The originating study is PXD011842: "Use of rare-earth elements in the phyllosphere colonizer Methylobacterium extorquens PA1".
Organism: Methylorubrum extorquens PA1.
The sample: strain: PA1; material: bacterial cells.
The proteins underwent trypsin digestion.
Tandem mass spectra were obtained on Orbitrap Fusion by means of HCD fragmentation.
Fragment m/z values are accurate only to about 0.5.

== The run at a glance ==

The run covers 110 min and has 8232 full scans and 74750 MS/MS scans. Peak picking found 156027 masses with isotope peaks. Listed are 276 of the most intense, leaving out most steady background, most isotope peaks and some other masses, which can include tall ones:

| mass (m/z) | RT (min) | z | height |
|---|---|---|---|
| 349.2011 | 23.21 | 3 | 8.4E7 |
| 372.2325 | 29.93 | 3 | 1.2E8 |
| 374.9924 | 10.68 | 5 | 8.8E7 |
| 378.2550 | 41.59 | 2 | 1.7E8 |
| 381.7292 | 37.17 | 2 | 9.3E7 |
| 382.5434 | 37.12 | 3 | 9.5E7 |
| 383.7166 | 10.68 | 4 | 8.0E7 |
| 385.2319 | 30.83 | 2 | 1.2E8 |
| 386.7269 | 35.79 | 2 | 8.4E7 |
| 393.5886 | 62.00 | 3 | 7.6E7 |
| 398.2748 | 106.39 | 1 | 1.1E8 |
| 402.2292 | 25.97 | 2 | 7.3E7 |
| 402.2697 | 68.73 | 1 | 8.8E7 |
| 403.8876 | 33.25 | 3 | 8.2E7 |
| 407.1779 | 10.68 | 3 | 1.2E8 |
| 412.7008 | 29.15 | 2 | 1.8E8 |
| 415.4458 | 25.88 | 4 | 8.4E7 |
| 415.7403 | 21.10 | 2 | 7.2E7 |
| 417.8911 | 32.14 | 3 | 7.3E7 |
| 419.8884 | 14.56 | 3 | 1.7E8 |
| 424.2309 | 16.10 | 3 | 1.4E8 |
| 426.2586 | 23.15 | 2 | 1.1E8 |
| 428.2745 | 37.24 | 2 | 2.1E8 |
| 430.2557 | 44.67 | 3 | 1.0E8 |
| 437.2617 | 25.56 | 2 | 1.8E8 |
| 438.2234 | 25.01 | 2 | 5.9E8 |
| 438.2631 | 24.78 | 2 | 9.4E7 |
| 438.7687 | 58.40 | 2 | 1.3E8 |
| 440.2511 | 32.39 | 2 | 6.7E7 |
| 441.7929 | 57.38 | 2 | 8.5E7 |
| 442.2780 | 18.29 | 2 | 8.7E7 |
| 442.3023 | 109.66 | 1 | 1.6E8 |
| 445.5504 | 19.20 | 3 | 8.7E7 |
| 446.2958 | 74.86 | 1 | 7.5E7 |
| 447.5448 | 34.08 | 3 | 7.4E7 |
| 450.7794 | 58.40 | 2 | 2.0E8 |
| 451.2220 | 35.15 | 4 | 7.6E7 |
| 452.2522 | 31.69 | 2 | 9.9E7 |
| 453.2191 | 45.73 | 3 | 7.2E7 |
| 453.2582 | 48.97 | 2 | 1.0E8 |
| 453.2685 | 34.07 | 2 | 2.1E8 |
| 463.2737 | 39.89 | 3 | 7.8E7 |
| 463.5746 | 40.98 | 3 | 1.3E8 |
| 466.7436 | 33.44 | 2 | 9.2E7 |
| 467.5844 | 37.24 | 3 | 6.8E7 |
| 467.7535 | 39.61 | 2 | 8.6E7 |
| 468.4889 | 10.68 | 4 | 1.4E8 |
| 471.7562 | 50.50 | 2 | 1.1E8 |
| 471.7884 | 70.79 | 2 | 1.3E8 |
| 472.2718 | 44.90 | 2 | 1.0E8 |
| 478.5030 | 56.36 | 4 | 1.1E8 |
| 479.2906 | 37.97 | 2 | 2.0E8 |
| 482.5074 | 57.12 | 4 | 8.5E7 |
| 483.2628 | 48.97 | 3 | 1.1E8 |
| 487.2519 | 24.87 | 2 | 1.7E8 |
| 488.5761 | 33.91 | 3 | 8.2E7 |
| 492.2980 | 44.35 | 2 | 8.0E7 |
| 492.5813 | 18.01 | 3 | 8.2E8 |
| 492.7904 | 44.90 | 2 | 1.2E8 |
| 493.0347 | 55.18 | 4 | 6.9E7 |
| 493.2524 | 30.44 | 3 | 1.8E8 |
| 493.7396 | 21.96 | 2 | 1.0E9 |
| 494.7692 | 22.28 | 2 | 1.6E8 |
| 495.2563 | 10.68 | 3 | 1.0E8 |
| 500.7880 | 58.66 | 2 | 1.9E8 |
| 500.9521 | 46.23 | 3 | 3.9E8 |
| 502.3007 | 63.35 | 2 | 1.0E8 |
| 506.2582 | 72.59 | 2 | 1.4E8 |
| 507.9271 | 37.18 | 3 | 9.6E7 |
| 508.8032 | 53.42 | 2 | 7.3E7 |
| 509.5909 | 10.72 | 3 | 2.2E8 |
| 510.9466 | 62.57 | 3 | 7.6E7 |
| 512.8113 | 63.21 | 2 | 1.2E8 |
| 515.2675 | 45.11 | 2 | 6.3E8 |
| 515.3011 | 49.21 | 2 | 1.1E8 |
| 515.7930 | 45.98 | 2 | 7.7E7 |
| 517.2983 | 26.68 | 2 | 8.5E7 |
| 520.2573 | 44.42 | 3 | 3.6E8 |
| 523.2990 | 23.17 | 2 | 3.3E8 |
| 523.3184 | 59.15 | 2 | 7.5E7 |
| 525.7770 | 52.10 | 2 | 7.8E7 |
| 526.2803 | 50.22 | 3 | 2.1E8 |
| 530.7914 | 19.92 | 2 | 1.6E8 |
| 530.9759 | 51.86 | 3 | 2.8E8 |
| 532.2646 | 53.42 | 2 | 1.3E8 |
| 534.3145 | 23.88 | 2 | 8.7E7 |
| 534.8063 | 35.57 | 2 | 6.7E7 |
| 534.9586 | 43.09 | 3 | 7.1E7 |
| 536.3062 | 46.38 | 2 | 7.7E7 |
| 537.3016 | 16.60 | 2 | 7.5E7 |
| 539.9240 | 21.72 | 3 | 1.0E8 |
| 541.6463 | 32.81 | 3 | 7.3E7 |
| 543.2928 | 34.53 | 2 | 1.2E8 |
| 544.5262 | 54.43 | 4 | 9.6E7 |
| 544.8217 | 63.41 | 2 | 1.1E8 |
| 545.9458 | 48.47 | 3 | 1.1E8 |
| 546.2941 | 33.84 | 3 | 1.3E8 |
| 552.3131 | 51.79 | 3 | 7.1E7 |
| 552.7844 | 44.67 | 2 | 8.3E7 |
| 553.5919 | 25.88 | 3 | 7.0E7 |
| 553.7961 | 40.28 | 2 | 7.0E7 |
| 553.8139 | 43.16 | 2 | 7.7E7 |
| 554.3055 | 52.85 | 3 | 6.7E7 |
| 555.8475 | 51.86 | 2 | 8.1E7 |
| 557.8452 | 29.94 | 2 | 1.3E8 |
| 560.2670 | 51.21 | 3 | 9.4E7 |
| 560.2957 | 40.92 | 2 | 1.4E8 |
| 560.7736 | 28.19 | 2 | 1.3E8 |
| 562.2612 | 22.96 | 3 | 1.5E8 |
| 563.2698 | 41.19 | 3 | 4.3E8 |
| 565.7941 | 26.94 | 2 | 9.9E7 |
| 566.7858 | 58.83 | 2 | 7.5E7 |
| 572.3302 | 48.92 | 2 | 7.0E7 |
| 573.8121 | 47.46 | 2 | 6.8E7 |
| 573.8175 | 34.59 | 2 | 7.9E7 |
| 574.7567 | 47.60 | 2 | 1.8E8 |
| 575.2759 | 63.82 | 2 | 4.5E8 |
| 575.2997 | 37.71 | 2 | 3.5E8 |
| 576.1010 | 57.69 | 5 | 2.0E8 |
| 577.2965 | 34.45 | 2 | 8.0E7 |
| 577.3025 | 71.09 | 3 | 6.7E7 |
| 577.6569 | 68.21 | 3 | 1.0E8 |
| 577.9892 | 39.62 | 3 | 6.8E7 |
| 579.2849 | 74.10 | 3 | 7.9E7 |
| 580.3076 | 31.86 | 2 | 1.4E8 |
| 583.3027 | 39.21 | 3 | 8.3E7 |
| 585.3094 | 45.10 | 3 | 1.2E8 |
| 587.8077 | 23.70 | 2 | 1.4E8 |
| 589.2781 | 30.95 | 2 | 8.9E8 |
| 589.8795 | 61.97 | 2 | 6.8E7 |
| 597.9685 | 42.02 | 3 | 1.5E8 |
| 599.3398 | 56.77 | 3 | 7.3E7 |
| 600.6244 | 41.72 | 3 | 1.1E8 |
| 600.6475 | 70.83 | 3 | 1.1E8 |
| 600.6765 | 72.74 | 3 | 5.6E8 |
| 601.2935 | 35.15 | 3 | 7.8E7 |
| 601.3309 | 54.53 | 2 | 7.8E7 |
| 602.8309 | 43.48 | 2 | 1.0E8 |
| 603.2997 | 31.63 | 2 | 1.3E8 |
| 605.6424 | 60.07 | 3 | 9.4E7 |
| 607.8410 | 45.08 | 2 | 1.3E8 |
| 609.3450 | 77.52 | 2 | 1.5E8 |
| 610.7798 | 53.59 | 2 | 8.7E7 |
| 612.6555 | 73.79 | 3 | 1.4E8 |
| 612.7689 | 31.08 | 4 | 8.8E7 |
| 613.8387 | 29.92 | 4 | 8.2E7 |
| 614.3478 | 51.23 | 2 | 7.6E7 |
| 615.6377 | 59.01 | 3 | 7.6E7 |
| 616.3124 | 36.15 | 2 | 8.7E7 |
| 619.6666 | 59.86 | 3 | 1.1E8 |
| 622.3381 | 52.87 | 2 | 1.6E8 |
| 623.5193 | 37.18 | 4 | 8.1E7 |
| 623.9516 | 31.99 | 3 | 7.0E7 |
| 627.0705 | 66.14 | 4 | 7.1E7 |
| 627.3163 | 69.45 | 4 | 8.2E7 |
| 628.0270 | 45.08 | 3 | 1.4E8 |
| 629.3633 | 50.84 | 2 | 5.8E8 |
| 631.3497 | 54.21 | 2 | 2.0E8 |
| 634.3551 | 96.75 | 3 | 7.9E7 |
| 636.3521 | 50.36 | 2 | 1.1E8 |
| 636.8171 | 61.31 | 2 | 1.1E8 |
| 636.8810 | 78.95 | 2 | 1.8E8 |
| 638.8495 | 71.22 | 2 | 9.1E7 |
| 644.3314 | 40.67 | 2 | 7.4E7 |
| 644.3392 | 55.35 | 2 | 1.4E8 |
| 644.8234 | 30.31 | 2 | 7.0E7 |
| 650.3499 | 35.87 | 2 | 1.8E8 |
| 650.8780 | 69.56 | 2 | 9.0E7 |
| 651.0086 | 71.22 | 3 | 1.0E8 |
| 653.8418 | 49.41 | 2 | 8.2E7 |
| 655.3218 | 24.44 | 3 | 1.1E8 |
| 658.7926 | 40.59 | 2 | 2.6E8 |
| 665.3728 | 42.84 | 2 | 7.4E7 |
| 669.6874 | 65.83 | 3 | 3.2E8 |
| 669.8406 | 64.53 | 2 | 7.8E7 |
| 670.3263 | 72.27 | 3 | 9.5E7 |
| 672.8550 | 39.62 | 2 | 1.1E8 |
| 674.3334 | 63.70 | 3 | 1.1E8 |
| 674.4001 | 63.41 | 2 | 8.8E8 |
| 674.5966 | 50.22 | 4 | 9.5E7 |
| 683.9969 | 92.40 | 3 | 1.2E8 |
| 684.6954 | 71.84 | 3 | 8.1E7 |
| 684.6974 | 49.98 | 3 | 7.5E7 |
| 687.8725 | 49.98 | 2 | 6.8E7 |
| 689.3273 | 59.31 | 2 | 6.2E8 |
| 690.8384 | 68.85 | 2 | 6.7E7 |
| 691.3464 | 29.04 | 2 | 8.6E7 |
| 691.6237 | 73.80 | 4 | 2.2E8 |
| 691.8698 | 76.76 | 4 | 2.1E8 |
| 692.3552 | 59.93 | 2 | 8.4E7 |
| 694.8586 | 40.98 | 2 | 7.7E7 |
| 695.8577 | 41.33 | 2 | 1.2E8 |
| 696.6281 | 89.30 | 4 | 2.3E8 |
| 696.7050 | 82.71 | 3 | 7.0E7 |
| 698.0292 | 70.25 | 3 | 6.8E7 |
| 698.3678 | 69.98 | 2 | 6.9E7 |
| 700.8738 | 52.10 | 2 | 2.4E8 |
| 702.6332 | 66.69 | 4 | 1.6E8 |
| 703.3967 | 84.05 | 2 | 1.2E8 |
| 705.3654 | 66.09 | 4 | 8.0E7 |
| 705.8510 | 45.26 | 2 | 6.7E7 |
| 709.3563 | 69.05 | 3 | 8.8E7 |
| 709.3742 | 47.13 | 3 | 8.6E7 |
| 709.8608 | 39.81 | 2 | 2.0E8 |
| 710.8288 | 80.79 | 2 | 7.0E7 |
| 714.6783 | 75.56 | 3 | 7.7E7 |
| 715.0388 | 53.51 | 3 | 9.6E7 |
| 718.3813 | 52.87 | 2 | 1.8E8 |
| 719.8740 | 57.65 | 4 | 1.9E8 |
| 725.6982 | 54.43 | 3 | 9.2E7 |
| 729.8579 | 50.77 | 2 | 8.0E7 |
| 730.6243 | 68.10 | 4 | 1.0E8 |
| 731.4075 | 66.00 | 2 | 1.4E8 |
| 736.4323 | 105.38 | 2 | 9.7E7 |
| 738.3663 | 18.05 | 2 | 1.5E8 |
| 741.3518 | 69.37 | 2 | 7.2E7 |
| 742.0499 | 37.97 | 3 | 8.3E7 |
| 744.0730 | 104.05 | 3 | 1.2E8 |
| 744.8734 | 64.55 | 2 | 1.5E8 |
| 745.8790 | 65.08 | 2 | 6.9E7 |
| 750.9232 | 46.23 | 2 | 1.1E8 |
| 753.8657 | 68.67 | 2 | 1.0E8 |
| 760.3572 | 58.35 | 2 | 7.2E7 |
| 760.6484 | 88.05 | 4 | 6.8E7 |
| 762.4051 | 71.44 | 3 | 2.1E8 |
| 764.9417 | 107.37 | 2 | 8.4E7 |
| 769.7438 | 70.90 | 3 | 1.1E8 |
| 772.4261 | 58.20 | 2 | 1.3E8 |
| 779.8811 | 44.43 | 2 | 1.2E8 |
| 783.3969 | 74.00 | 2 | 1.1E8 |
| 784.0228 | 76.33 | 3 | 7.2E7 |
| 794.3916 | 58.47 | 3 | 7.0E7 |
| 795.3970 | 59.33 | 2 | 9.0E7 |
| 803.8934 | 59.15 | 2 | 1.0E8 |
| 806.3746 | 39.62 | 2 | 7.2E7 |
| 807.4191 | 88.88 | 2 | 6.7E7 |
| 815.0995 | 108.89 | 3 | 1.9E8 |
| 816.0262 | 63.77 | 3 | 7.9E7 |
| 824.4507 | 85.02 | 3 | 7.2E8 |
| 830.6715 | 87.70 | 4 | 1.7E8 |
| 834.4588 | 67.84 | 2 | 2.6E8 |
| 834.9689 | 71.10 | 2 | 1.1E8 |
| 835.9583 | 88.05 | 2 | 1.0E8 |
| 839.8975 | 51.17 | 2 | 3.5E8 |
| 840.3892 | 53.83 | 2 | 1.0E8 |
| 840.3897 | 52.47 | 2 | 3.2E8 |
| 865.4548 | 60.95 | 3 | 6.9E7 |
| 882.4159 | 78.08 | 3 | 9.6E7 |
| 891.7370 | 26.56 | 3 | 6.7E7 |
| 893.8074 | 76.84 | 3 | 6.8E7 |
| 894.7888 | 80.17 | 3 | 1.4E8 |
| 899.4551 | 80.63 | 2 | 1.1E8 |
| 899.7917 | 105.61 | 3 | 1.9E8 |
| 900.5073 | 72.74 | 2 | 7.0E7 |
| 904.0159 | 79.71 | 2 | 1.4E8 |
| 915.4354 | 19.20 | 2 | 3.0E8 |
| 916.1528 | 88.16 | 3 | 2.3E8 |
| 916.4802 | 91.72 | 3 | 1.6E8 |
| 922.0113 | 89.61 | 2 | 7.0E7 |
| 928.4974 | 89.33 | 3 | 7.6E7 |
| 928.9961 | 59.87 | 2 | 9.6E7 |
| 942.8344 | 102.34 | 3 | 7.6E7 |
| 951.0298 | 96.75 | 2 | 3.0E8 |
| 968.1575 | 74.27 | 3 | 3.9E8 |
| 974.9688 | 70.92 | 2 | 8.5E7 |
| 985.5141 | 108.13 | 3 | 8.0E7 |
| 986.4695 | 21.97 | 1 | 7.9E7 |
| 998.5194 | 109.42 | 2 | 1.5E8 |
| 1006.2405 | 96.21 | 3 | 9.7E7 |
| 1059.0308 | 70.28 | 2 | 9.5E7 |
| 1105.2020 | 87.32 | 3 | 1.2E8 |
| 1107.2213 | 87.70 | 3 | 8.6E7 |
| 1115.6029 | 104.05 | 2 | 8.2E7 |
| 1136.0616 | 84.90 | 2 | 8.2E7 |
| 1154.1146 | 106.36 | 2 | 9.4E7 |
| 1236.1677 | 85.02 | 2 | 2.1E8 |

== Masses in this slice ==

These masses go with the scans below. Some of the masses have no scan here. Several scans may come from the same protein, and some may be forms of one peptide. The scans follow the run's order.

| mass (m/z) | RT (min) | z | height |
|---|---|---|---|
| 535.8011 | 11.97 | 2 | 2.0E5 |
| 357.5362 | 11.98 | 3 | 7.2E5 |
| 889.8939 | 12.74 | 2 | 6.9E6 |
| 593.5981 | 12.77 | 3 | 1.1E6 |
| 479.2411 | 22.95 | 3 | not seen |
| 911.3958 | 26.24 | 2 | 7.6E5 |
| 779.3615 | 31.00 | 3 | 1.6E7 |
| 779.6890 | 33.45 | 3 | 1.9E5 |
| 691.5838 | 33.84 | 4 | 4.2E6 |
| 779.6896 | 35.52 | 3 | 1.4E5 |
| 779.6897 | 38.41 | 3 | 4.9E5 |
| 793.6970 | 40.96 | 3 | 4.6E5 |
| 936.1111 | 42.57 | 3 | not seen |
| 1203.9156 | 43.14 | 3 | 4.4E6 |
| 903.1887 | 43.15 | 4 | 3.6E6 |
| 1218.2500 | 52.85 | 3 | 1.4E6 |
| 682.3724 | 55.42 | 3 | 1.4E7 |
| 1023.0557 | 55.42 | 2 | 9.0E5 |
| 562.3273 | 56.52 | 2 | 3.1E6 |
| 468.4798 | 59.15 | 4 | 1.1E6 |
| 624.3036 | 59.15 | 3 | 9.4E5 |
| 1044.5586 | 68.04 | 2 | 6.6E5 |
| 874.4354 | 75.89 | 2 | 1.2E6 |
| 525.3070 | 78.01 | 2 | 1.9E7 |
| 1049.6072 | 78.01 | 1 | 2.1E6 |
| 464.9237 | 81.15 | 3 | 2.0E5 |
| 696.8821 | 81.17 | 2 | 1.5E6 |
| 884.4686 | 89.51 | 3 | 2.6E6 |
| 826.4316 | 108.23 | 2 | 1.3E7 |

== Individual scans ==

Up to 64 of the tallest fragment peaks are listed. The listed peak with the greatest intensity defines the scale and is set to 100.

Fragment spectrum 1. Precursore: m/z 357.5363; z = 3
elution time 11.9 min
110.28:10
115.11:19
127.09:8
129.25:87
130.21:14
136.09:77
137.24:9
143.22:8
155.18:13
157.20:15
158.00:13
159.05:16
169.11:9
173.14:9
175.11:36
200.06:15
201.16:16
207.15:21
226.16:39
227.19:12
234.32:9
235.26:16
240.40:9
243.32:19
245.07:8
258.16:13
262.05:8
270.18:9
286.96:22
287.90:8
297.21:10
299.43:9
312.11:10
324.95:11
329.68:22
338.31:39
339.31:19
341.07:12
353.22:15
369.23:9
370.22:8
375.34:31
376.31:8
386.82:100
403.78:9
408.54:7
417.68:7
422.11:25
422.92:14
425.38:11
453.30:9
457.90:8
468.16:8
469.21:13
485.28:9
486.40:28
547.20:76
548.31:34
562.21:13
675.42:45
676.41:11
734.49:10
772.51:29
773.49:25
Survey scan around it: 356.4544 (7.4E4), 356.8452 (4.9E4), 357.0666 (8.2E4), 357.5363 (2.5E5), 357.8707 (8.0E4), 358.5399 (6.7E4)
Fragment annotation: y1 = 175.11, y2 = 262.05, y3 = 375.34, y5 = 547.20, y6 = 675.42, y6(2+) = 338.31, y6(3+) = 226.16, y7 = 772.51, y7(2+) = 386.82, y9(2+) = 457.90, y10(2+) = 486.40, y2-17 = 245.07, a2 = 129.25, b2 or y1-18 = 157.20, y3 M+1 = 376.31, y5 M+1 = 548.31, y6 M+1 = 676.41
Call: VGAAPKGDLSR 99%
Protein: Thioredoxin (trxA, A0A1S1P312, Methylorubrum extorquens)

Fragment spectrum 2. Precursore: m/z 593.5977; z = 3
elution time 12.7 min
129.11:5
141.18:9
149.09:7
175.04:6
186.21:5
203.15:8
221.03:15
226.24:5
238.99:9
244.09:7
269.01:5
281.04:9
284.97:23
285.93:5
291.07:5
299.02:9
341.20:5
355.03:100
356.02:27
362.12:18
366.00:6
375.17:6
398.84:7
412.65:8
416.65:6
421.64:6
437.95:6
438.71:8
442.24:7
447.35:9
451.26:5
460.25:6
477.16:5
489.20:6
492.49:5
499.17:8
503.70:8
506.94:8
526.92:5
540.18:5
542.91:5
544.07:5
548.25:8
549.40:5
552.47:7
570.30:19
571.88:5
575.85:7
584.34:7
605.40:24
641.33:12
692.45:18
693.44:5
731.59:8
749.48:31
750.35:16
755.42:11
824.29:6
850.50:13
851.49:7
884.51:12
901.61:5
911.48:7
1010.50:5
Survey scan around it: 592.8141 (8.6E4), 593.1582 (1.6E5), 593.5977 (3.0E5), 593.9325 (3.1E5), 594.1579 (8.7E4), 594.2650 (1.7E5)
Fragment annotation: y6 = 548.25, y7 = 605.40, y8 = 692.45, y9 = 749.48, y10 = 850.50, b3 = 226.24, b4 = 341.20, b7 = 570.30, b8 = 641.33, b9 = 755.42, b11-18 = 911.48, b12-18(2+) = 506.94, a2 = 141.18, y8 M+1 = 693.44, y9 M+1 = 750.35, y10 M+1 = 851.49
Call: APGDSAAANSSTGSGADAGSK 99%
Protein: Exopolysaccharide production protein YjbE (BK022_15175, A0A1S1P7Y3, Methylorubrum extorquens)

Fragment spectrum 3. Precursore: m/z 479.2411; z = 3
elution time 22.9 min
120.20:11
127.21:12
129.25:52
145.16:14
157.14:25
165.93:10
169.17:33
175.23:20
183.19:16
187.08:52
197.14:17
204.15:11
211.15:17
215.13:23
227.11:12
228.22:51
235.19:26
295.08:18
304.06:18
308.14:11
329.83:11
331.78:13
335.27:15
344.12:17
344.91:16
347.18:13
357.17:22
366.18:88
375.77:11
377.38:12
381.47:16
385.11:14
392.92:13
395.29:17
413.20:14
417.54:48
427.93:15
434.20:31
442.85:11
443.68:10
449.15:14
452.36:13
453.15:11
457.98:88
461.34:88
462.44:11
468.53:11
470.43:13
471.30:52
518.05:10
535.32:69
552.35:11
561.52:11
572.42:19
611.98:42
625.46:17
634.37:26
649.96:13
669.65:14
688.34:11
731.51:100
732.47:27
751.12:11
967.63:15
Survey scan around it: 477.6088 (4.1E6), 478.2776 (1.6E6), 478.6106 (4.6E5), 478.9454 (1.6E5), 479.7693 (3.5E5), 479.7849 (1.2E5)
Fragment annotation: nothing assigned
Call: unidentified

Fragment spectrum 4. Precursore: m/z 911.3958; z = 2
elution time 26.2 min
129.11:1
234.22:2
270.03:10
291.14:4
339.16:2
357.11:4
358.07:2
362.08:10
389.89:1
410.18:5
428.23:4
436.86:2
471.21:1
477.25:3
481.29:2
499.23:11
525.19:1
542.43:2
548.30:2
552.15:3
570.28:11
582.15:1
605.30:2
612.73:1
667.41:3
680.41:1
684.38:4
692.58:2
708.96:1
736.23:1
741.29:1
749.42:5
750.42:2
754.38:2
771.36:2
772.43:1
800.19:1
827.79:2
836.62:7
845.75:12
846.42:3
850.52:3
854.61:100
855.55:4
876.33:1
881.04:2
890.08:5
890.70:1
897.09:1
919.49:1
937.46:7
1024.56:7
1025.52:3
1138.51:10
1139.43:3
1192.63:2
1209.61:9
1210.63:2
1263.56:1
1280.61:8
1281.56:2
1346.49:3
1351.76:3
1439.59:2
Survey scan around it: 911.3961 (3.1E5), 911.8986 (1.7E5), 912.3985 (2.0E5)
Fragment annotation: nothing assigned
Call: not identified

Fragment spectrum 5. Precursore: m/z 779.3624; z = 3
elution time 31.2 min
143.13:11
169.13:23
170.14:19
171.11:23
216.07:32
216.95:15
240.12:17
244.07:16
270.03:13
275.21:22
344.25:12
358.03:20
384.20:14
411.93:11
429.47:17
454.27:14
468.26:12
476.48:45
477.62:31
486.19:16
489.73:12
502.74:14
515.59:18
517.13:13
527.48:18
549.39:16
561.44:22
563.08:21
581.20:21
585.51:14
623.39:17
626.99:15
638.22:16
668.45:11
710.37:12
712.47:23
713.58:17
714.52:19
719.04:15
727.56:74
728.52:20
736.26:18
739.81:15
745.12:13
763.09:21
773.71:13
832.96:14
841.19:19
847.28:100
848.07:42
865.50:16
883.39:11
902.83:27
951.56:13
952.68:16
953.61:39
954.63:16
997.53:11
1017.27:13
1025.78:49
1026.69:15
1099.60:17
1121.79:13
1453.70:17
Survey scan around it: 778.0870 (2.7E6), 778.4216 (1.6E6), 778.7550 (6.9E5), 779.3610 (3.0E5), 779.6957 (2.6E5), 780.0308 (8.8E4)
Fragment annotation: y2 = 275.21, y4 = 527.48, y11 = 1099.60, y15 = 1453.70, y15(2+) = 727.56, y16(2+) = 763.09, y18(2+) = 847.28, y22(2+) = 1025.78, b2 = 216.07, b4 = 344.25, b10 = 883.39, y6-17 = 638.22, b5-17 = 384.20, b10-18 = 865.50, parent-18(3+) = 773.71
Call: NTAGGDQPAAPGTVGAMNAAGHDQK 90%
Protein: Exopolysaccharide production protein YjbE (BK022_15175, A0A1S1P7Y3, Methylorubrum extorquens)

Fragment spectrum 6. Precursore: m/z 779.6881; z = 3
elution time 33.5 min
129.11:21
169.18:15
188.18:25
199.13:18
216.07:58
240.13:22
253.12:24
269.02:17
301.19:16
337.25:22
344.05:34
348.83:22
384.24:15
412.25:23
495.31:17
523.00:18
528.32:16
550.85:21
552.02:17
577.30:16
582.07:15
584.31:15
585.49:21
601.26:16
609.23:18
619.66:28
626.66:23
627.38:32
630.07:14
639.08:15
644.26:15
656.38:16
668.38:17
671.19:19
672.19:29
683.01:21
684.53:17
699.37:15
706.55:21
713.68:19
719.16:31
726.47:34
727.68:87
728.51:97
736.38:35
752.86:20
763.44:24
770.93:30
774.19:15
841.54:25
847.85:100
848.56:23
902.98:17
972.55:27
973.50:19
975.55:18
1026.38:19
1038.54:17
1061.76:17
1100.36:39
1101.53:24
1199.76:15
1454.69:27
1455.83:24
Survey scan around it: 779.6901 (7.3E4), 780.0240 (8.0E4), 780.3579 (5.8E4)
Compared with scan 5, the neutral mass is about 0.98 Da heavier. Recurring here: that scan's b2, b4, y15(2+) and y16(2+).
Fragment annotation: y5 = 584.31, y7 = 726.47, y8 = 841.54, y9 = 972.55, y11 = 1100.36, y11(2+) = 550.85, y12 = 1199.76, y15 = 1454.69, y15(2+) = 727.68, y16(2+) = 763.44, y18(2+) = 847.85, y22(3+) = 684.53, y23(2+) = 1061.76, b2 = 216.07, b4 = 344.05, b7 = 644.26, b14(2+) = 619.66, y1-18 = 129.11, b2-17 = 199.13, b5-17 = 384.24, b15-18(2+) = 639.08, a2 = 188.18, y22(2+) or y10-17 = 1026.38, y9 M+1 = 973.50, y11 M+1 = 1101.53, y15 M+1 = 1455.83
Call: NTAGGDQPAAPGTVGAMN[Deamidated]AAGHDQK 90% / NTAGGDQPAAPGTVGAMNAAGHDQ[Deamidated]K 5%
Protein: Exopolysaccharide production protein YjbE (BK022_15175, A0A1S1P7Y3, Methylorubrum extorquens)

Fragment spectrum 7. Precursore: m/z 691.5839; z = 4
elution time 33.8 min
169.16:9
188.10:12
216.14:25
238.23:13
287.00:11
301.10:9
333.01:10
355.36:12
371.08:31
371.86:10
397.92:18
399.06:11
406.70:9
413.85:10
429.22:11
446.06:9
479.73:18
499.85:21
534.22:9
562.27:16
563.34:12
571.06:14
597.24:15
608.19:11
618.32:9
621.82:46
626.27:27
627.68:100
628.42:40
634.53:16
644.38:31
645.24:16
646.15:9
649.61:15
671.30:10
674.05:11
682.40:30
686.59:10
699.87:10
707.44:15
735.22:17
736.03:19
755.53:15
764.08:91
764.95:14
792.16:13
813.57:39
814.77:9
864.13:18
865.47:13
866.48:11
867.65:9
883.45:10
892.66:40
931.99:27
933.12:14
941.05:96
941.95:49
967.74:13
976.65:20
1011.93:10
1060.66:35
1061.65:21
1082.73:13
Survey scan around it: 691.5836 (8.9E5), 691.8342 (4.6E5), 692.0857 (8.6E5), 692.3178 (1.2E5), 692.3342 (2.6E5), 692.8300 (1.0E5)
Against scan 5, the neutral mass is about 427.24 Da heavier. Recurring here: that scan's b2 and b10. Shifted by that mass, divided by the ion's charge: that scan's y15(2+) to 941.05 (y19(2+) here), y16(2+) to 976.65 (y20(2+) here), y18(2+) to 1060.66 (y22(2+) here).
Fragment annotation: y3 = 333.01, y10 = 1082.73, y12(2+) = 634.53, y13(2+) = 699.87, y14(2+) = 735.22, y15(2+) = 764.08, y16(2+) = 813.57, y17(2+) = 864.13, y18(2+) = 892.66, y19(2+) = 941.05, y19(3+) = 627.68, y20(2+) = 976.65, y21(2+) = 1011.93, y22(2+) = 1060.66, b2 = 216.14, b3 = 287.00, b7 = 644.38, b10 = 883.45, y4-17 = 429.22, b7-18 = 626.27, b10-18 = 865.47, a2 = 188.10, b7 M+1 = 645.24
Call: NTAGGDQPAAPGTVGAMNAAGHDQKLGEK 99%
Protein: Exopolysaccharide production protein YjbE (BK022_15175, A0A1S1P7Y3, Methylorubrum extorquens)

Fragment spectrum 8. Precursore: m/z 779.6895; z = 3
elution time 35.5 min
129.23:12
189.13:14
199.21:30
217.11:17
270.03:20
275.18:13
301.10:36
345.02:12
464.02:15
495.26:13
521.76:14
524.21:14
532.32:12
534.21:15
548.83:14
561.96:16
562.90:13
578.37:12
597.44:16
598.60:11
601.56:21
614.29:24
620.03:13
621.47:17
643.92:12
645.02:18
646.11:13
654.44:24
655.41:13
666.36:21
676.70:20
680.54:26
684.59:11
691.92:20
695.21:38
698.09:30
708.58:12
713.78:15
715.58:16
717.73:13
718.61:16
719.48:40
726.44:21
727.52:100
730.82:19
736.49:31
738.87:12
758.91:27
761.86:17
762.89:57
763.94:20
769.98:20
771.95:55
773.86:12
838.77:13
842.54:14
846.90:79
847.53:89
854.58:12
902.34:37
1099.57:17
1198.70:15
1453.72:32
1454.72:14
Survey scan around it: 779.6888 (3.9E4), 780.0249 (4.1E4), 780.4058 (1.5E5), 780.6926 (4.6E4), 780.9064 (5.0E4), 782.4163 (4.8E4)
Same precursor as scan 6, but 2 min later. A modification may sit on another residue here, which would move the fragments between the two sites. Recurring here: scan 6's b14(2+), y7 and y15(2+).
Fragment annotation: y2 = 275.18, y7 = 726.44, y10(2+) = 521.76, y11 = 1099.57, y12 = 1198.70, y15 = 1453.72, y15(2+) = 727.52, y16(2+) = 762.89, y18(2+) = 846.90, b2 = 217.11, b4 = 345.02, b14(2+) = 620.03, b2-18 = 199.21, b3-18 = 270.03, a2 = 189.13, parent-18(3+) = 773.86, y15 M+1 = 1454.72
Call: N[Deamidated]TAGGDQPAAPGTVGAMNAAGHDQK 90%
Protein: Exopolysaccharide production protein YjbE (BK022_15175, A0A1S1P7Y3, Methylorubrum extorquens)

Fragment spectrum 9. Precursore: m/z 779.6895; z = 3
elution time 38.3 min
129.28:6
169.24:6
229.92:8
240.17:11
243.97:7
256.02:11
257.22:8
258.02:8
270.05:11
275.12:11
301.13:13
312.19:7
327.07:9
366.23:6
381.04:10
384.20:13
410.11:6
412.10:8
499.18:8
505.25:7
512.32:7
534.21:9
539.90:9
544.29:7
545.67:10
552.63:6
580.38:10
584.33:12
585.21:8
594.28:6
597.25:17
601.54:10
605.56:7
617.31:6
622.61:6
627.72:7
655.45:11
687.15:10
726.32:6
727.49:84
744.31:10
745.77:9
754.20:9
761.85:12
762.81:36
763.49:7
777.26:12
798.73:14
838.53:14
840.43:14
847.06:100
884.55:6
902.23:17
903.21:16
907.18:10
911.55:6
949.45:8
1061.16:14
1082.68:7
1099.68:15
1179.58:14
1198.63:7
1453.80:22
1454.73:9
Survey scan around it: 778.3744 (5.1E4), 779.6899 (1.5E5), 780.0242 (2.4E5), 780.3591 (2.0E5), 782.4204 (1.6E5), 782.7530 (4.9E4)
Same precursor as scan 8, but 3 min later. Recurring here: scan 8's y2, y7, y11, y12, y15, y15(2+), y16(2+) and y18(2+).
Fragment annotation: y2 = 275.12, y5 = 584.33, y6 = 655.45, y7 = 726.32, y8 = 840.43, y11 = 1099.68, y12 = 1198.63, y15 = 1453.80, y15(2+) = 727.49, y16(2+) = 762.81, y17(2+) = 798.73, y18(2+) = 847.06, y23(2+) = 1061.16, b10 = 884.55, y11-17 = 1082.68, y19-18(2+) = 902.23, b3-18 = 270.05, b4-18 = 327.07, b5-18 = 384.20, b6-18 = 499.18, a7 = 617.31, y15 M+1 = 1454.73
Call: N[Deamidated]TAGGDQPAAPGTVGAMNAAGHDQK 70% / NTAGGDQ[Deamidated]PAAPGTVGAMNAAGHDQK 25%
Protein: Exopolysaccharide production protein YjbE (BK022_15175, A0A1S1P7Y3, Methylorubrum extorquens)

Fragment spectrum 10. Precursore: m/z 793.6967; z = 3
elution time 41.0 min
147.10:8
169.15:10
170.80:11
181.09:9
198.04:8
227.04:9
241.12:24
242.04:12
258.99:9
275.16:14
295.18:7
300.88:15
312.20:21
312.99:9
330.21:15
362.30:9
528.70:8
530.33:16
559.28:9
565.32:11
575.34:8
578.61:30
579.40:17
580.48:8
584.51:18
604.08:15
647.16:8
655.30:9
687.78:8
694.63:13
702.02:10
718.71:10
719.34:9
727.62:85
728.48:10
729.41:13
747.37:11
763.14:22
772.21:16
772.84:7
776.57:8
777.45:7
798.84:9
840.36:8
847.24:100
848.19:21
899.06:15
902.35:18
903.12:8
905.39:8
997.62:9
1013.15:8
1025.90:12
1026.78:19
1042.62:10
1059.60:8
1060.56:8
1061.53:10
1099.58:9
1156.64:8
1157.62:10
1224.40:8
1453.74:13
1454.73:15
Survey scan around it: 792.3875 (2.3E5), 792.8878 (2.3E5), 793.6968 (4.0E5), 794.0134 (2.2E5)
Relative to scan 5, the neutral mass is about 43.00 Da heavier. The peaks in common include that scan's y2, y11, y15, y15(2+), y16(2+), y18(2+) and y22(2+). Shifted by that mass: scan 5's b2 to 258.99.
Fragment annotation: y1 = 147.10, y2 = 275.16, y5 = 584.51, y6 = 655.30, y8 = 840.36, y10 = 1042.62, y11 = 1099.58, y15 = 1453.74, y15(2+) = 727.62, y16(2+) = 763.14, y17(2+) = 798.84, y18(2+) = 847.24, y18(3+) = 565.32, y22(2+) = 1025.90, b2 = 258.99, b3 = 330.21, b6 = 559.28, b2-18 = 241.12, b3-18 = 312.20
Call: [Carbamyl]-NTAGGDQPAAPGTVGAMNAAGHDQK 85% / something unlisted 15%
Protein: Exopolysaccharide production protein YjbE (BK022_15175, A0A1S1P7Y3, Methylorubrum extorquens)

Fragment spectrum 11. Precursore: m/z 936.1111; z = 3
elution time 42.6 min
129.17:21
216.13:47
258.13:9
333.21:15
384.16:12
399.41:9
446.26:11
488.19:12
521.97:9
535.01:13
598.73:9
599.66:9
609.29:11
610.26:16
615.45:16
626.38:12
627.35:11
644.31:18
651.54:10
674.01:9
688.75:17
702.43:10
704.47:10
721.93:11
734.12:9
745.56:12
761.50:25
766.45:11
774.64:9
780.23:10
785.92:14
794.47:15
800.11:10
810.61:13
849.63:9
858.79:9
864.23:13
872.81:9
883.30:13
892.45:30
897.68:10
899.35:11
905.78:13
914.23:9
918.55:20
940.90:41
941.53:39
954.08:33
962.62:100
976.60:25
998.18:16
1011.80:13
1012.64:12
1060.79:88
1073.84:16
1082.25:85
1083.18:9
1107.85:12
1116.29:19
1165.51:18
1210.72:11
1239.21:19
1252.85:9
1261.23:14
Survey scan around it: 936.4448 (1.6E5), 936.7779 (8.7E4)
Fragment annotation: nothing assigned
Call: not identified

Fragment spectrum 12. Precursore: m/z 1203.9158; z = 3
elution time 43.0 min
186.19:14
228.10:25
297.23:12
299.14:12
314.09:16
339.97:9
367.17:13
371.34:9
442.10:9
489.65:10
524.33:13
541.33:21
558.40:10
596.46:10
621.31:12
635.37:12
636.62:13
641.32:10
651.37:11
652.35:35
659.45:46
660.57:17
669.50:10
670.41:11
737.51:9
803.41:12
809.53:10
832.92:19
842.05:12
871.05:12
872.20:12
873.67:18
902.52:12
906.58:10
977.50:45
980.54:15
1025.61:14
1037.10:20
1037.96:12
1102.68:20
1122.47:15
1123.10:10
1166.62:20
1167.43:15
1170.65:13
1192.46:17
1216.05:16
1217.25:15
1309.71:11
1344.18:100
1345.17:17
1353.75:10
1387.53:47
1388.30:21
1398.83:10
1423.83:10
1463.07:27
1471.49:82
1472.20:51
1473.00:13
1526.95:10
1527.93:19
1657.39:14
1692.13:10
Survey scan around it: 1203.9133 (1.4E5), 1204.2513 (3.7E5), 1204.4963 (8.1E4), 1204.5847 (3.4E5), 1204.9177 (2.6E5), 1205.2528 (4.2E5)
Fragment annotation: y6 = 621.31, y10 = 977.50, y19(2+) = 873.67, y22(2+) = 1037.10, y23(2+) = 1102.68, y25(2+) = 1166.62, y26(2+) = 1216.05, y30(2+) = 1387.53, y32(2+) = 1471.49, y37(2+) = 1692.13, b2 = 228.10, b3 = 299.14, b6 = 541.33, b7 = 669.50, b23(2+) = 1025.61, b6-17 = 524.33, b7-18 = 651.37, b7-17 = 652.35, b10-18 = 906.58, a7 = 641.32, y17(2+) or a9 = 809.53
Call: NLAGGQQPASPGTVGAMNNVGAGQGVGNKPGSDQTSSAK 90%
Protein: Exopolysaccharide production protein YjbE (BK022_15175, A0A1S1P7Y3, Methylorubrum extorquens)

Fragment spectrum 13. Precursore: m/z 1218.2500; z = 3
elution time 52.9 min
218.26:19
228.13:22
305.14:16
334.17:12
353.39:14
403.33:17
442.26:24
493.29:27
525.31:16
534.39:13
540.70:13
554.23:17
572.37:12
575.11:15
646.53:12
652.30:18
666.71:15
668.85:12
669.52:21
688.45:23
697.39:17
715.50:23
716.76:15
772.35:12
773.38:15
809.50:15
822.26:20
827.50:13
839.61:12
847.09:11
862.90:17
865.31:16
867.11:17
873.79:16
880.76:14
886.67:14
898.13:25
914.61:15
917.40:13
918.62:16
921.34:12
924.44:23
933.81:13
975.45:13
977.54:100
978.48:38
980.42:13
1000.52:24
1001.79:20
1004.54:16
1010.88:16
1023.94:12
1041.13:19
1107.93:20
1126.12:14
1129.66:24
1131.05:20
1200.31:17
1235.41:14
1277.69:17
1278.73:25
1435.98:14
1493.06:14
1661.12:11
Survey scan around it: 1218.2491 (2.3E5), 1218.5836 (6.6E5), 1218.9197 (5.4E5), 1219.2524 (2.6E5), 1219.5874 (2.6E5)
Fragment annotation: nothing assigned
Call: unknown

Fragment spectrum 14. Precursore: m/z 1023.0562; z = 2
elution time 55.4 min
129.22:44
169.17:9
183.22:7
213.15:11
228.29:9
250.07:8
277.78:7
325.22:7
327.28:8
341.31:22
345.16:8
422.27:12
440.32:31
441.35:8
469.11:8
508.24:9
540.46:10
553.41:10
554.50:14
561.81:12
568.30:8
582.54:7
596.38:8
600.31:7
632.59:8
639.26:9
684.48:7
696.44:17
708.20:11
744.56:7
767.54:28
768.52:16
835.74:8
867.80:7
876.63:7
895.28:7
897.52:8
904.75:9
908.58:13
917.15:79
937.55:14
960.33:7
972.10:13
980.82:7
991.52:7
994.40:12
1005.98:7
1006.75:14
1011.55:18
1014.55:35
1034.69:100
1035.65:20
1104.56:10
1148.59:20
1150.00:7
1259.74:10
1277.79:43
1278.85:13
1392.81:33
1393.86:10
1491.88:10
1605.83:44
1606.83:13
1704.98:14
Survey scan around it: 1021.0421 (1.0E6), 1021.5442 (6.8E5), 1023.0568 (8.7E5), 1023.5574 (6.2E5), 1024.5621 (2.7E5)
Fragment annotation: y3 = 345.16, y4 = 508.24, y6 = 696.44, y7 = 767.54, y9 = 937.55, y10 = 1034.69, y11 = 1148.59, y12 = 1277.79, y12(2+) = 639.26, y13 = 1392.81, y14 = 1491.88, y15 = 1605.83, y16 = 1704.98, y17(2+) = 917.15, b2 = 213.15, b3 = 341.31, b4 = 440.32, b5 = 554.50, b8 = 897.52, b9 = 1011.55, y3-18 = 327.28, y12-18 = 1259.74, b4-18 = 422.27, parent-18(2+) = 1014.55, b4 M+1 = 441.35, y10 M+1 = 1035.65, y13 M+1 = 1393.86, y15 M+1 = 1606.83
Call: IVKVNVDENPGIASTYGIR 99%
Protein: Thioredoxin (trxA, A0A1S1P312, Methylorubrum extorquens)

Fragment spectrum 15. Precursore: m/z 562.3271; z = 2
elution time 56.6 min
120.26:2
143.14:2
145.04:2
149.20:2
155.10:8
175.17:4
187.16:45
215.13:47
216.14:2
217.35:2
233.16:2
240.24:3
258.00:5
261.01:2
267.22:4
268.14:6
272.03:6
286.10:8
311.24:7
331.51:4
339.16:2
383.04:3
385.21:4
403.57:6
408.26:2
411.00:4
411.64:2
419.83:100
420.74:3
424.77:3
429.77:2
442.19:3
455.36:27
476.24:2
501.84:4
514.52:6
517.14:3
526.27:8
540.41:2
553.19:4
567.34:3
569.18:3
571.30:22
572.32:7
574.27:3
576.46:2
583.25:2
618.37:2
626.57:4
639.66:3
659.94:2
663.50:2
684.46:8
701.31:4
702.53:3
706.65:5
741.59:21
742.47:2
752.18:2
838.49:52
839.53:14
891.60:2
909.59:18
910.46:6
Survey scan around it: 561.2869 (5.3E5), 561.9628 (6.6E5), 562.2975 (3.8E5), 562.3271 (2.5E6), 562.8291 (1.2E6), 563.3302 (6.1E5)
Fragment annotation: y1 = 175.17, y3 = 385.21, y5 = 571.30, y6 = 684.46, y7 = 741.59, y8 = 838.49, y8(2+) = 419.83, y9 = 909.59, y9(2+) = 455.36, b2 = 215.13, b3 = 286.10, y9-18 = 891.60, b3-18 = 268.14, a2 = 187.16, y5 M+1 = 572.32, y7 M+1 = 742.47, y8 M+1 = 839.53, y9 M+1 = 910.46
Call: TLAPGLGEIPR 99%
Protein: Decarboxylating 6-phosphogluconate dehydrogenase (gnd, A0AAX3WGV5, Methylorubrum extorquens)

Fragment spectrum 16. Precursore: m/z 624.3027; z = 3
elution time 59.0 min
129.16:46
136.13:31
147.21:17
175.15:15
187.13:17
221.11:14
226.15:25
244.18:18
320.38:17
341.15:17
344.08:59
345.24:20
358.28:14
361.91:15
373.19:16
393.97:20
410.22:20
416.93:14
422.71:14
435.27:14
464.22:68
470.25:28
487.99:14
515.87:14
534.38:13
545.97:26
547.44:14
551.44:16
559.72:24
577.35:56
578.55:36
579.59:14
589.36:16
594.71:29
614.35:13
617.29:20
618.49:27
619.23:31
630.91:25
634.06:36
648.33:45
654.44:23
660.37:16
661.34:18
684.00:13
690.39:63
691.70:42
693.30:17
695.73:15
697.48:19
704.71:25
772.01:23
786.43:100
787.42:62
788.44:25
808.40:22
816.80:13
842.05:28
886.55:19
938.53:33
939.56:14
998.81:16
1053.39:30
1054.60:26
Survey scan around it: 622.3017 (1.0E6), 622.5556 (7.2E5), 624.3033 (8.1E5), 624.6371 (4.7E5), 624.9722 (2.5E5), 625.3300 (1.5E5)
Fragment annotation: y1 = 175.15, y4 = 464.22, y5 = 577.35, y6 = 690.39, b2 = 244.18, b3 = 373.19, b3(2+) = 187.13, b5 = 617.29, b8 = 938.53, b9 = 1053.39, b2-18 = 226.15, parent-18(3+) = 618.49, imm(Y) = 136.13, b8 M+1 = 939.56
Call: SREDESYADKLLSAMR 99%
Protein: Decarboxylating 6-phosphogluconate dehydrogenase (gnd, A0AAX3WGV5, Methylorubrum extorquens)

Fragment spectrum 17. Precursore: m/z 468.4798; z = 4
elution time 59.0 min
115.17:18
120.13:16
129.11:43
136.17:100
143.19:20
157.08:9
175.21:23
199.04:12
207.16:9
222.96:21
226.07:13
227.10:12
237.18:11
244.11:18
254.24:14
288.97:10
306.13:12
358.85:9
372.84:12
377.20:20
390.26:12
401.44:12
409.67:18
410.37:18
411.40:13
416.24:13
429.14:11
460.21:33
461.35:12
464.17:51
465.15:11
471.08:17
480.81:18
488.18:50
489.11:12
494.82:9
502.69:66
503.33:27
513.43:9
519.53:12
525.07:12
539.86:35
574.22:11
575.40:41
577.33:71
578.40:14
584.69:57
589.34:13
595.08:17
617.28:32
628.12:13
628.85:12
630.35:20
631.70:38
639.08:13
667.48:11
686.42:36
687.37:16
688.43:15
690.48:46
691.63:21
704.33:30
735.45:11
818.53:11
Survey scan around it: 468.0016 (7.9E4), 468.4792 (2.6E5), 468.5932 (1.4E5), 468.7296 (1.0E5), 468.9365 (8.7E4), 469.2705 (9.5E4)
Same neutral mass as scan 16, at another charge and at about the same time. The peaks in common include that scan's b2, b5, y1, y5 and y6.
Fragment annotation: y1 = 175.21, y2 = 306.13, y3 = 377.20, y5 = 577.33, y6 = 690.48, y7 = 818.53, y9(2+) = 502.69, y10(2+) = 584.69, y11(2+) = 628.12, b2 = 244.11, b4 = 488.18, b5 = 617.28, y1-18 = 157.08, b6 or b12(2+) = 704.33, imm(Y) = 136.17, b4 M+1 = 489.11, y5 M+1 = 578.40, y6 M+1 = 691.63
Call: SREDESYADKLLSAMR 99%
Protein: Decarboxylating 6-phosphogluconate dehydrogenase (gnd, A0AAX3WGV5, Methylorubrum extorquens)

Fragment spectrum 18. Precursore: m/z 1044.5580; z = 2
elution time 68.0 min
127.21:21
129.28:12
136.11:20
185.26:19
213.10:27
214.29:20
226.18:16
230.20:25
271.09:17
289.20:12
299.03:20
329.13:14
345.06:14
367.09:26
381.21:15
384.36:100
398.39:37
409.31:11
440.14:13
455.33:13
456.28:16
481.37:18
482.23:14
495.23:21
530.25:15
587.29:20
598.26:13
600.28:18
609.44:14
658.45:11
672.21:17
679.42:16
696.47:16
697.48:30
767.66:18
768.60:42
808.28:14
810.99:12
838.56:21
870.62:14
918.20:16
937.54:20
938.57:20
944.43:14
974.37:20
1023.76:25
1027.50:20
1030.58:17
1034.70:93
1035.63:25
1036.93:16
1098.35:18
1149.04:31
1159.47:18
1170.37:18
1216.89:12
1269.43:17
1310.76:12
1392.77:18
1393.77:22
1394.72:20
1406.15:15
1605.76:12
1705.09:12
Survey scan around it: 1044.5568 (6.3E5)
Relative to scan 14, the neutral mass is about 43.00 Da heavier. The peaks in common include scan 14's b2, y3, y7, y9, y10, y11, y15 and y16. Shifted by that mass, divided by the ion's charge: scan 14's b3 to 384.36, y17(2+) to 938.57.
Fragment annotation: y3 = 345.06, y5 = 609.44, y7 = 767.66, y9 = 937.54, y10 = 1034.70, y11 = 1149.04, y15 = 1605.76, y16 = 1705.09, y17(2+) = 938.57, b2 = 213.10, b3 = 384.36, a2 = 185.26, a4 = 455.33, b6-17 or y6-17 = 679.42, y6 or b6 = 696.47, y13 or b13 = 1392.77, imm(Y) = 136.11
Call: IVK[Carbamyl]VNVDENPGIASTYGIR 85% / something unlisted 15%
Protein: Thioredoxin (trxA, A0A1S1P312, Methylorubrum extorquens)

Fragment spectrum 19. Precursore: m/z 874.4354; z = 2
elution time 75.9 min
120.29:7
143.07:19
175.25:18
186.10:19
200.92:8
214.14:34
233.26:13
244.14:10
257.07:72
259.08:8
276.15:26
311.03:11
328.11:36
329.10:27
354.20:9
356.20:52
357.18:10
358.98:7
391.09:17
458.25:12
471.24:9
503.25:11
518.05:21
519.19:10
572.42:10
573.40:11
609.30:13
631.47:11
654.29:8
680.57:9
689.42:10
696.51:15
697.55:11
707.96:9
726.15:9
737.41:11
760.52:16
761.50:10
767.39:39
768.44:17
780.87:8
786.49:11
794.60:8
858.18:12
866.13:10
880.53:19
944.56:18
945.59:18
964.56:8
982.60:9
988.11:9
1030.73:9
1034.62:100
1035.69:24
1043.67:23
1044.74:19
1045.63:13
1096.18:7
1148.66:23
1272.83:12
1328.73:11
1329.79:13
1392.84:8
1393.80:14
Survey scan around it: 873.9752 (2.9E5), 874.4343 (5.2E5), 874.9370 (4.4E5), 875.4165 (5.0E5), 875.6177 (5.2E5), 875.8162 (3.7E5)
Against scan 18, this peptide measures about 340.25 Da lighter. Shared peaks include that scan's y5, y7, y10 and y11.
Fragment annotation: y1 = 175.25, y5 = 609.30, y6 = 696.51, y7 = 767.39, y8 = 880.53, y10 = 1034.62, y10(2+) = 518.05, y11 = 1148.66, y13 = 1392.84, b1 = 143.07, b2 = 257.07, b3 = 356.20, b4 = 471.24, b9-17 = 964.56, a3 = 328.11, a5 = 572.42, b3 M+1 = 357.18, y7 M+1 = 768.44, y10 M+1 = 1035.69
Call: [Carbamyl]-VNVDENPGIASTYGIR 90%
Protein: Thioredoxin (trxA, A0A1S1P312, Methylorubrum extorquens)

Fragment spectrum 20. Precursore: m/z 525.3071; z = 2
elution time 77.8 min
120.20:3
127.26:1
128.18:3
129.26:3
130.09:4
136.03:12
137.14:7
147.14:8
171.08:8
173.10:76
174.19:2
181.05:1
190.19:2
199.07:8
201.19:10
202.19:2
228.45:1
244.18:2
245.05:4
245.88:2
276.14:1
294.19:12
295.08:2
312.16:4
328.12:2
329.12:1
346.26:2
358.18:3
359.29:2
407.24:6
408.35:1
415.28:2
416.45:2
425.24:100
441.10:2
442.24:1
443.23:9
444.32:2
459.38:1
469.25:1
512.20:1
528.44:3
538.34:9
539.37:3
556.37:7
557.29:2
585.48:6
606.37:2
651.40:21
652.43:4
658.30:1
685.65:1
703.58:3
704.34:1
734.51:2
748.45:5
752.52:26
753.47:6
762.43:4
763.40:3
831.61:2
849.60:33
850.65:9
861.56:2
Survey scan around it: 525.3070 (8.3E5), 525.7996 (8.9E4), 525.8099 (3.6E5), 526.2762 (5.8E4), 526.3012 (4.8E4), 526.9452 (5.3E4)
Fragment annotation: y1 = 147.14, y2 = 294.19, y3 = 407.24, y4 = 538.34, y5 = 651.40, y6 = 752.52, y7 = 849.60, y7(2+) = 425.24, b2 = 201.19, y1-17 = 130.09, a2 = 173.10, imm(F) = 120.20, y3 M+1 = 408.35, y4 M+1 = 539.37, y5 M+1 = 652.43, y6 M+1 = 753.47, y7 M+1 = 850.65
Call: SIPTLMIFK 99%
Protein: Thioredoxin (trxA, A0A1S1P312, Methylorubrum extorquens)

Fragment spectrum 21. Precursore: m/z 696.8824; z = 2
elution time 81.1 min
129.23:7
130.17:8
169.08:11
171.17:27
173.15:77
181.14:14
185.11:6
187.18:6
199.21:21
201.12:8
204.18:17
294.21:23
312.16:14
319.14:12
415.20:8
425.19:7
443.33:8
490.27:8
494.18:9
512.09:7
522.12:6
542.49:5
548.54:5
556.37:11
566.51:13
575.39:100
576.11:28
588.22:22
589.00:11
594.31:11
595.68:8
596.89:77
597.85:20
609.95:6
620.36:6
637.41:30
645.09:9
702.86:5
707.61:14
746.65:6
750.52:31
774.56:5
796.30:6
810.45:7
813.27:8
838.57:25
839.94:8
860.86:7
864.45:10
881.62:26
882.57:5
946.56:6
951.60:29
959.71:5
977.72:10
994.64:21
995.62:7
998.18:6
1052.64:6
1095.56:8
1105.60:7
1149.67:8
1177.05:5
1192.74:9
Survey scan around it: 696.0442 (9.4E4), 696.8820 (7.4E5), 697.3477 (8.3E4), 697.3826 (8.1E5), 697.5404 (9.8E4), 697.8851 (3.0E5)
Relative to scan 20, this peptide measures about 343.15 Da heavier. Shared peaks include scan 20's b2. Moved by the same mass: scan 20's y1 to 490.27 (y4 here), y2 to 637.41 (y5 here), y3 to 750.52 (y6 here), y4 to 881.62 (y7 here), y5 to 994.64 (y8 here).
Fragment annotation: y2 = 204.18, y3 = 319.14, y4 = 490.27, y5 = 637.41, y6 = 750.52, y7 = 881.62, y8 = 994.64, y9 = 1095.56, y9(2+) = 548.54, y10 = 1192.74, y10(2+) = 596.89, b2 = 201.12, y1-18 = 129.23, y1-17 = 130.17, y2-17 = 187.18, y5-17 = 620.36, y7-17 = 864.45, a2 = 173.15, y7 M+1 = 882.57, y8 M+1 = 995.62
Call: SIPTLMIFK[Carbamyl]DGK 90%
Protein: Thioredoxin (trxA, A0A1S1P312, Methylorubrum extorquens)

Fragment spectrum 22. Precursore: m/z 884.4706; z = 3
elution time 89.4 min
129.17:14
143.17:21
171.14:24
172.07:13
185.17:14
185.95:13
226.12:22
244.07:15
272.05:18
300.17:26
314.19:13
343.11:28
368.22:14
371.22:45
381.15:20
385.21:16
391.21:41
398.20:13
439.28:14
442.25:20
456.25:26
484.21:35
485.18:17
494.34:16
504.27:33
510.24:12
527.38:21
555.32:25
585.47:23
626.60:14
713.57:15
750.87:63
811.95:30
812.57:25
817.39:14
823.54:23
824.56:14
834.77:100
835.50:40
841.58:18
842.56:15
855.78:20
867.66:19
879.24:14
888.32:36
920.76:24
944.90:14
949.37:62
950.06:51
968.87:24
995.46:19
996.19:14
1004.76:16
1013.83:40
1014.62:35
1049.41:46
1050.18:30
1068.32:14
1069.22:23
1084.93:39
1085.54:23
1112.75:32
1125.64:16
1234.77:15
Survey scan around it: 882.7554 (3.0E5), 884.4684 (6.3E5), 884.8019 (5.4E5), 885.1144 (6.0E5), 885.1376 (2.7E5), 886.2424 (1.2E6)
Fragment annotation: y3 = 343.11, y5 = 585.47, y6 = 713.57, y14(2+) = 750.87, y16(2+) = 834.77, y18(2+) = 920.76, y19(2+) = 949.37, y20(2+) = 1013.83, y21(2+) = 1049.41, y22(2+) = 1084.93, b2 = 171.14, b3 = 300.17, b4 = 371.22, b5 = 484.21, b6 = 555.32, b9 = 812.57, a2 = 143.17, a5 = 456.25, a6 = 527.38, y2 or a3 = 272.05
Call: AVEALAAEGATPASSLEDLAAKLEAPR 99%
Protein: Decarboxylating 6-phosphogluconate dehydrogenase (gnd, A0AAX3WGV5, Methylorubrum extorquens)

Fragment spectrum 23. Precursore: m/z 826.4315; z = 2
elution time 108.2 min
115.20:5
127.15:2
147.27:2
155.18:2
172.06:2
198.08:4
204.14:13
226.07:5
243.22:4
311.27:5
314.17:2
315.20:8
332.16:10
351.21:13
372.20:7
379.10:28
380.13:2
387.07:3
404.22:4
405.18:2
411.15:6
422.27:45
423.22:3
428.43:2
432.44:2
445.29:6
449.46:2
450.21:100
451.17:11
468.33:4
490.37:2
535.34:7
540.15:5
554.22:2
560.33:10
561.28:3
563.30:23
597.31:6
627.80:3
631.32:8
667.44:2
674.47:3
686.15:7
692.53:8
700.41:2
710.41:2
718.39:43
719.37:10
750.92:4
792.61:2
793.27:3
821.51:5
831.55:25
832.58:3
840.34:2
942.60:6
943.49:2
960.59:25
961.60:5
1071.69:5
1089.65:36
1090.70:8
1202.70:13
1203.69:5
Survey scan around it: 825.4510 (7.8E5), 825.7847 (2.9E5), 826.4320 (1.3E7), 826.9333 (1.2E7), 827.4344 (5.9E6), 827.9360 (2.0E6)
Fragment annotation: y1 = 147.27, y2 = 204.14, y3 = 332.16, y4 = 445.29, y5 = 560.33, y6 = 631.32, y7 = 718.39, y8 = 831.55, y9 = 960.59, y10 = 1089.65, y11 = 1202.70, b4 = 379.10, b5 = 450.21, b6 = 563.30, b7 = 692.53, b8 = 821.51, y3-18 = 314.17, y3-17 = 315.20, y7-18 = 700.41, y9-18 = 942.60, b7-18 = 674.47, a4 = 351.21, a5 = 422.27, a6 = 535.34, b4 M+1 = 380.13, b5 M+1 = 451.17, y5 M+1 = 561.28, y7 M+1 = 719.37, y8 M+1 = 832.58, y9 M+1 = 961.60, y10 M+1 = 1090.70, y11 M+1 = 1203.69
Call: [Gln->pyro-Glu]-QIGPALEEISADLQGK 99%
Protein: Thioredoxin (trxA, A0A1S1P312, Methylorubrum extorquens)

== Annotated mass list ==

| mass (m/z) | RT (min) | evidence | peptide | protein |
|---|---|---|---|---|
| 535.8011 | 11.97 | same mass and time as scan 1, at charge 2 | VGAAPKGDLSR | trxA |
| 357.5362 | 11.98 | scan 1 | VGAAPKGDLSR | trxA |
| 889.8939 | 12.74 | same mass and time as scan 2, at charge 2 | APGDSAAANSSTGSGADAGSK | Exopolysaccharide production protein YjbE (A0A1S1P7Y3) |
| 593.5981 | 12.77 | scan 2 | APGDSAAANSSTGSGADAGSK | Exopolysaccharide production protein YjbE (A0A1S1P7Y3) |
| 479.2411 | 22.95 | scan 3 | unassigned | - |
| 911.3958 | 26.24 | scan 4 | unassigned | - |
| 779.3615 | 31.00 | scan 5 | NTAGGDQPAAPGTVGAMNAAGHDQK | Exopolysaccharide production protein YjbE (A0A1S1P7Y3) |
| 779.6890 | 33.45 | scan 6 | NTAGGDQPAAPGTVGAMN[Deamidated]AAGHDQK (site uncertain) | Exopolysaccharide production protein YjbE (A0A1S1P7Y3) |
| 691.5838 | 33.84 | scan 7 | NTAGGDQPAAPGTVGAMNAAGHDQKLGEK | Exopolysaccharide production protein YjbE (A0A1S1P7Y3) |
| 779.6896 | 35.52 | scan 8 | N[Deamidated]TAGGDQPAAPGTVGAMNAAGHDQK | Exopolysaccharide production protein YjbE (A0A1S1P7Y3) |
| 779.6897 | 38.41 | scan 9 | N[Deamidated]TAGGDQPAAPGTVGAMNAAGHDQK (site uncertain) | Exopolysaccharide production protein YjbE (A0A1S1P7Y3) |
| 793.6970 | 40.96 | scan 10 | [Carbamyl]-NTAGGDQPAAPGTVGAMNAAGHDQK | Exopolysaccharide production protein YjbE (A0A1S1P7Y3) |
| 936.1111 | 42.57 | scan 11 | unassigned | - |
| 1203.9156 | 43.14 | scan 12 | NLAGGQQPASPGTVGAMNNVGAGQGVGNKPGSDQTSSAK | Exopolysaccharide production protein YjbE (A0A1S1P7Y3) |
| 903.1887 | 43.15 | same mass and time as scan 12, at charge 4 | NLAGGQQPASPGTVGAMNNVGAGQGVGNKPGSDQTSSAK | Exopolysaccharide production protein YjbE (A0A1S1P7Y3) |
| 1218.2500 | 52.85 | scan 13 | unassigned | - |
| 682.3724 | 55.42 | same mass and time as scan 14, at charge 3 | IVKVNVDENPGIASTYGIR | trxA |
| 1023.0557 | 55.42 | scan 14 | IVKVNVDENPGIASTYGIR | trxA |
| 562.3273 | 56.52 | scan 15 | TLAPGLGEIPR | gnd |
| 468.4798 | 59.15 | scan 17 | SREDESYADKLLSAMR | gnd |
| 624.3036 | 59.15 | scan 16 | SREDESYADKLLSAMR | gnd |
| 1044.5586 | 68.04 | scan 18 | IVK[Carbamyl]VNVDENPGIASTYGIR | trxA |
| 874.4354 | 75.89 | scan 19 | [Carbamyl]-VNVDENPGIASTYGIR | trxA |
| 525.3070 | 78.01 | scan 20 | SIPTLMIFK | trxA |
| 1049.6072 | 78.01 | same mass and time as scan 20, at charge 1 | SIPTLMIFK | trxA |
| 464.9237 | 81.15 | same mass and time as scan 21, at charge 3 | SIPTLMIFK[Carbamyl]DGK | trxA |
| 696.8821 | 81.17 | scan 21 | SIPTLMIFK[Carbamyl]DGK | trxA |
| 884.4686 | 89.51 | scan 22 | AVEALAAEGATPASSLEDLAAKLEAPR | gnd |
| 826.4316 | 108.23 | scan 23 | [Gln->pyro-Glu]-QIGPALEEISADLQGK | trxA |

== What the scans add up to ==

- Scans 1, 14, 18, 19, 20, 21 and 23: 6 peptides of Thioredoxin (trxA, A0A1S1P312, Methylorubrum extorquens). These scans cover residues 36-51, 54-84 and 90-100 of its 106 residues.
- Scans 2, 5, 6, 7, 8, 9, 10 and 12: 4 peptides of Exopolysaccharide production protein YjbE (BK022_15175, A0A1S1P7Y3, Methylorubrum extorquens). These scans cover residues 34-122 of its 128 residues.
- Scans 15, 16, 17 and 22: 3 peptides of Decarboxylating 6-phosphogluconate dehydrogenase (gnd, A0AAX3WGV5, Methylorubrum extorquens). These scans cover residues 35-61, 151-161 and 299-314 of its 330 residues.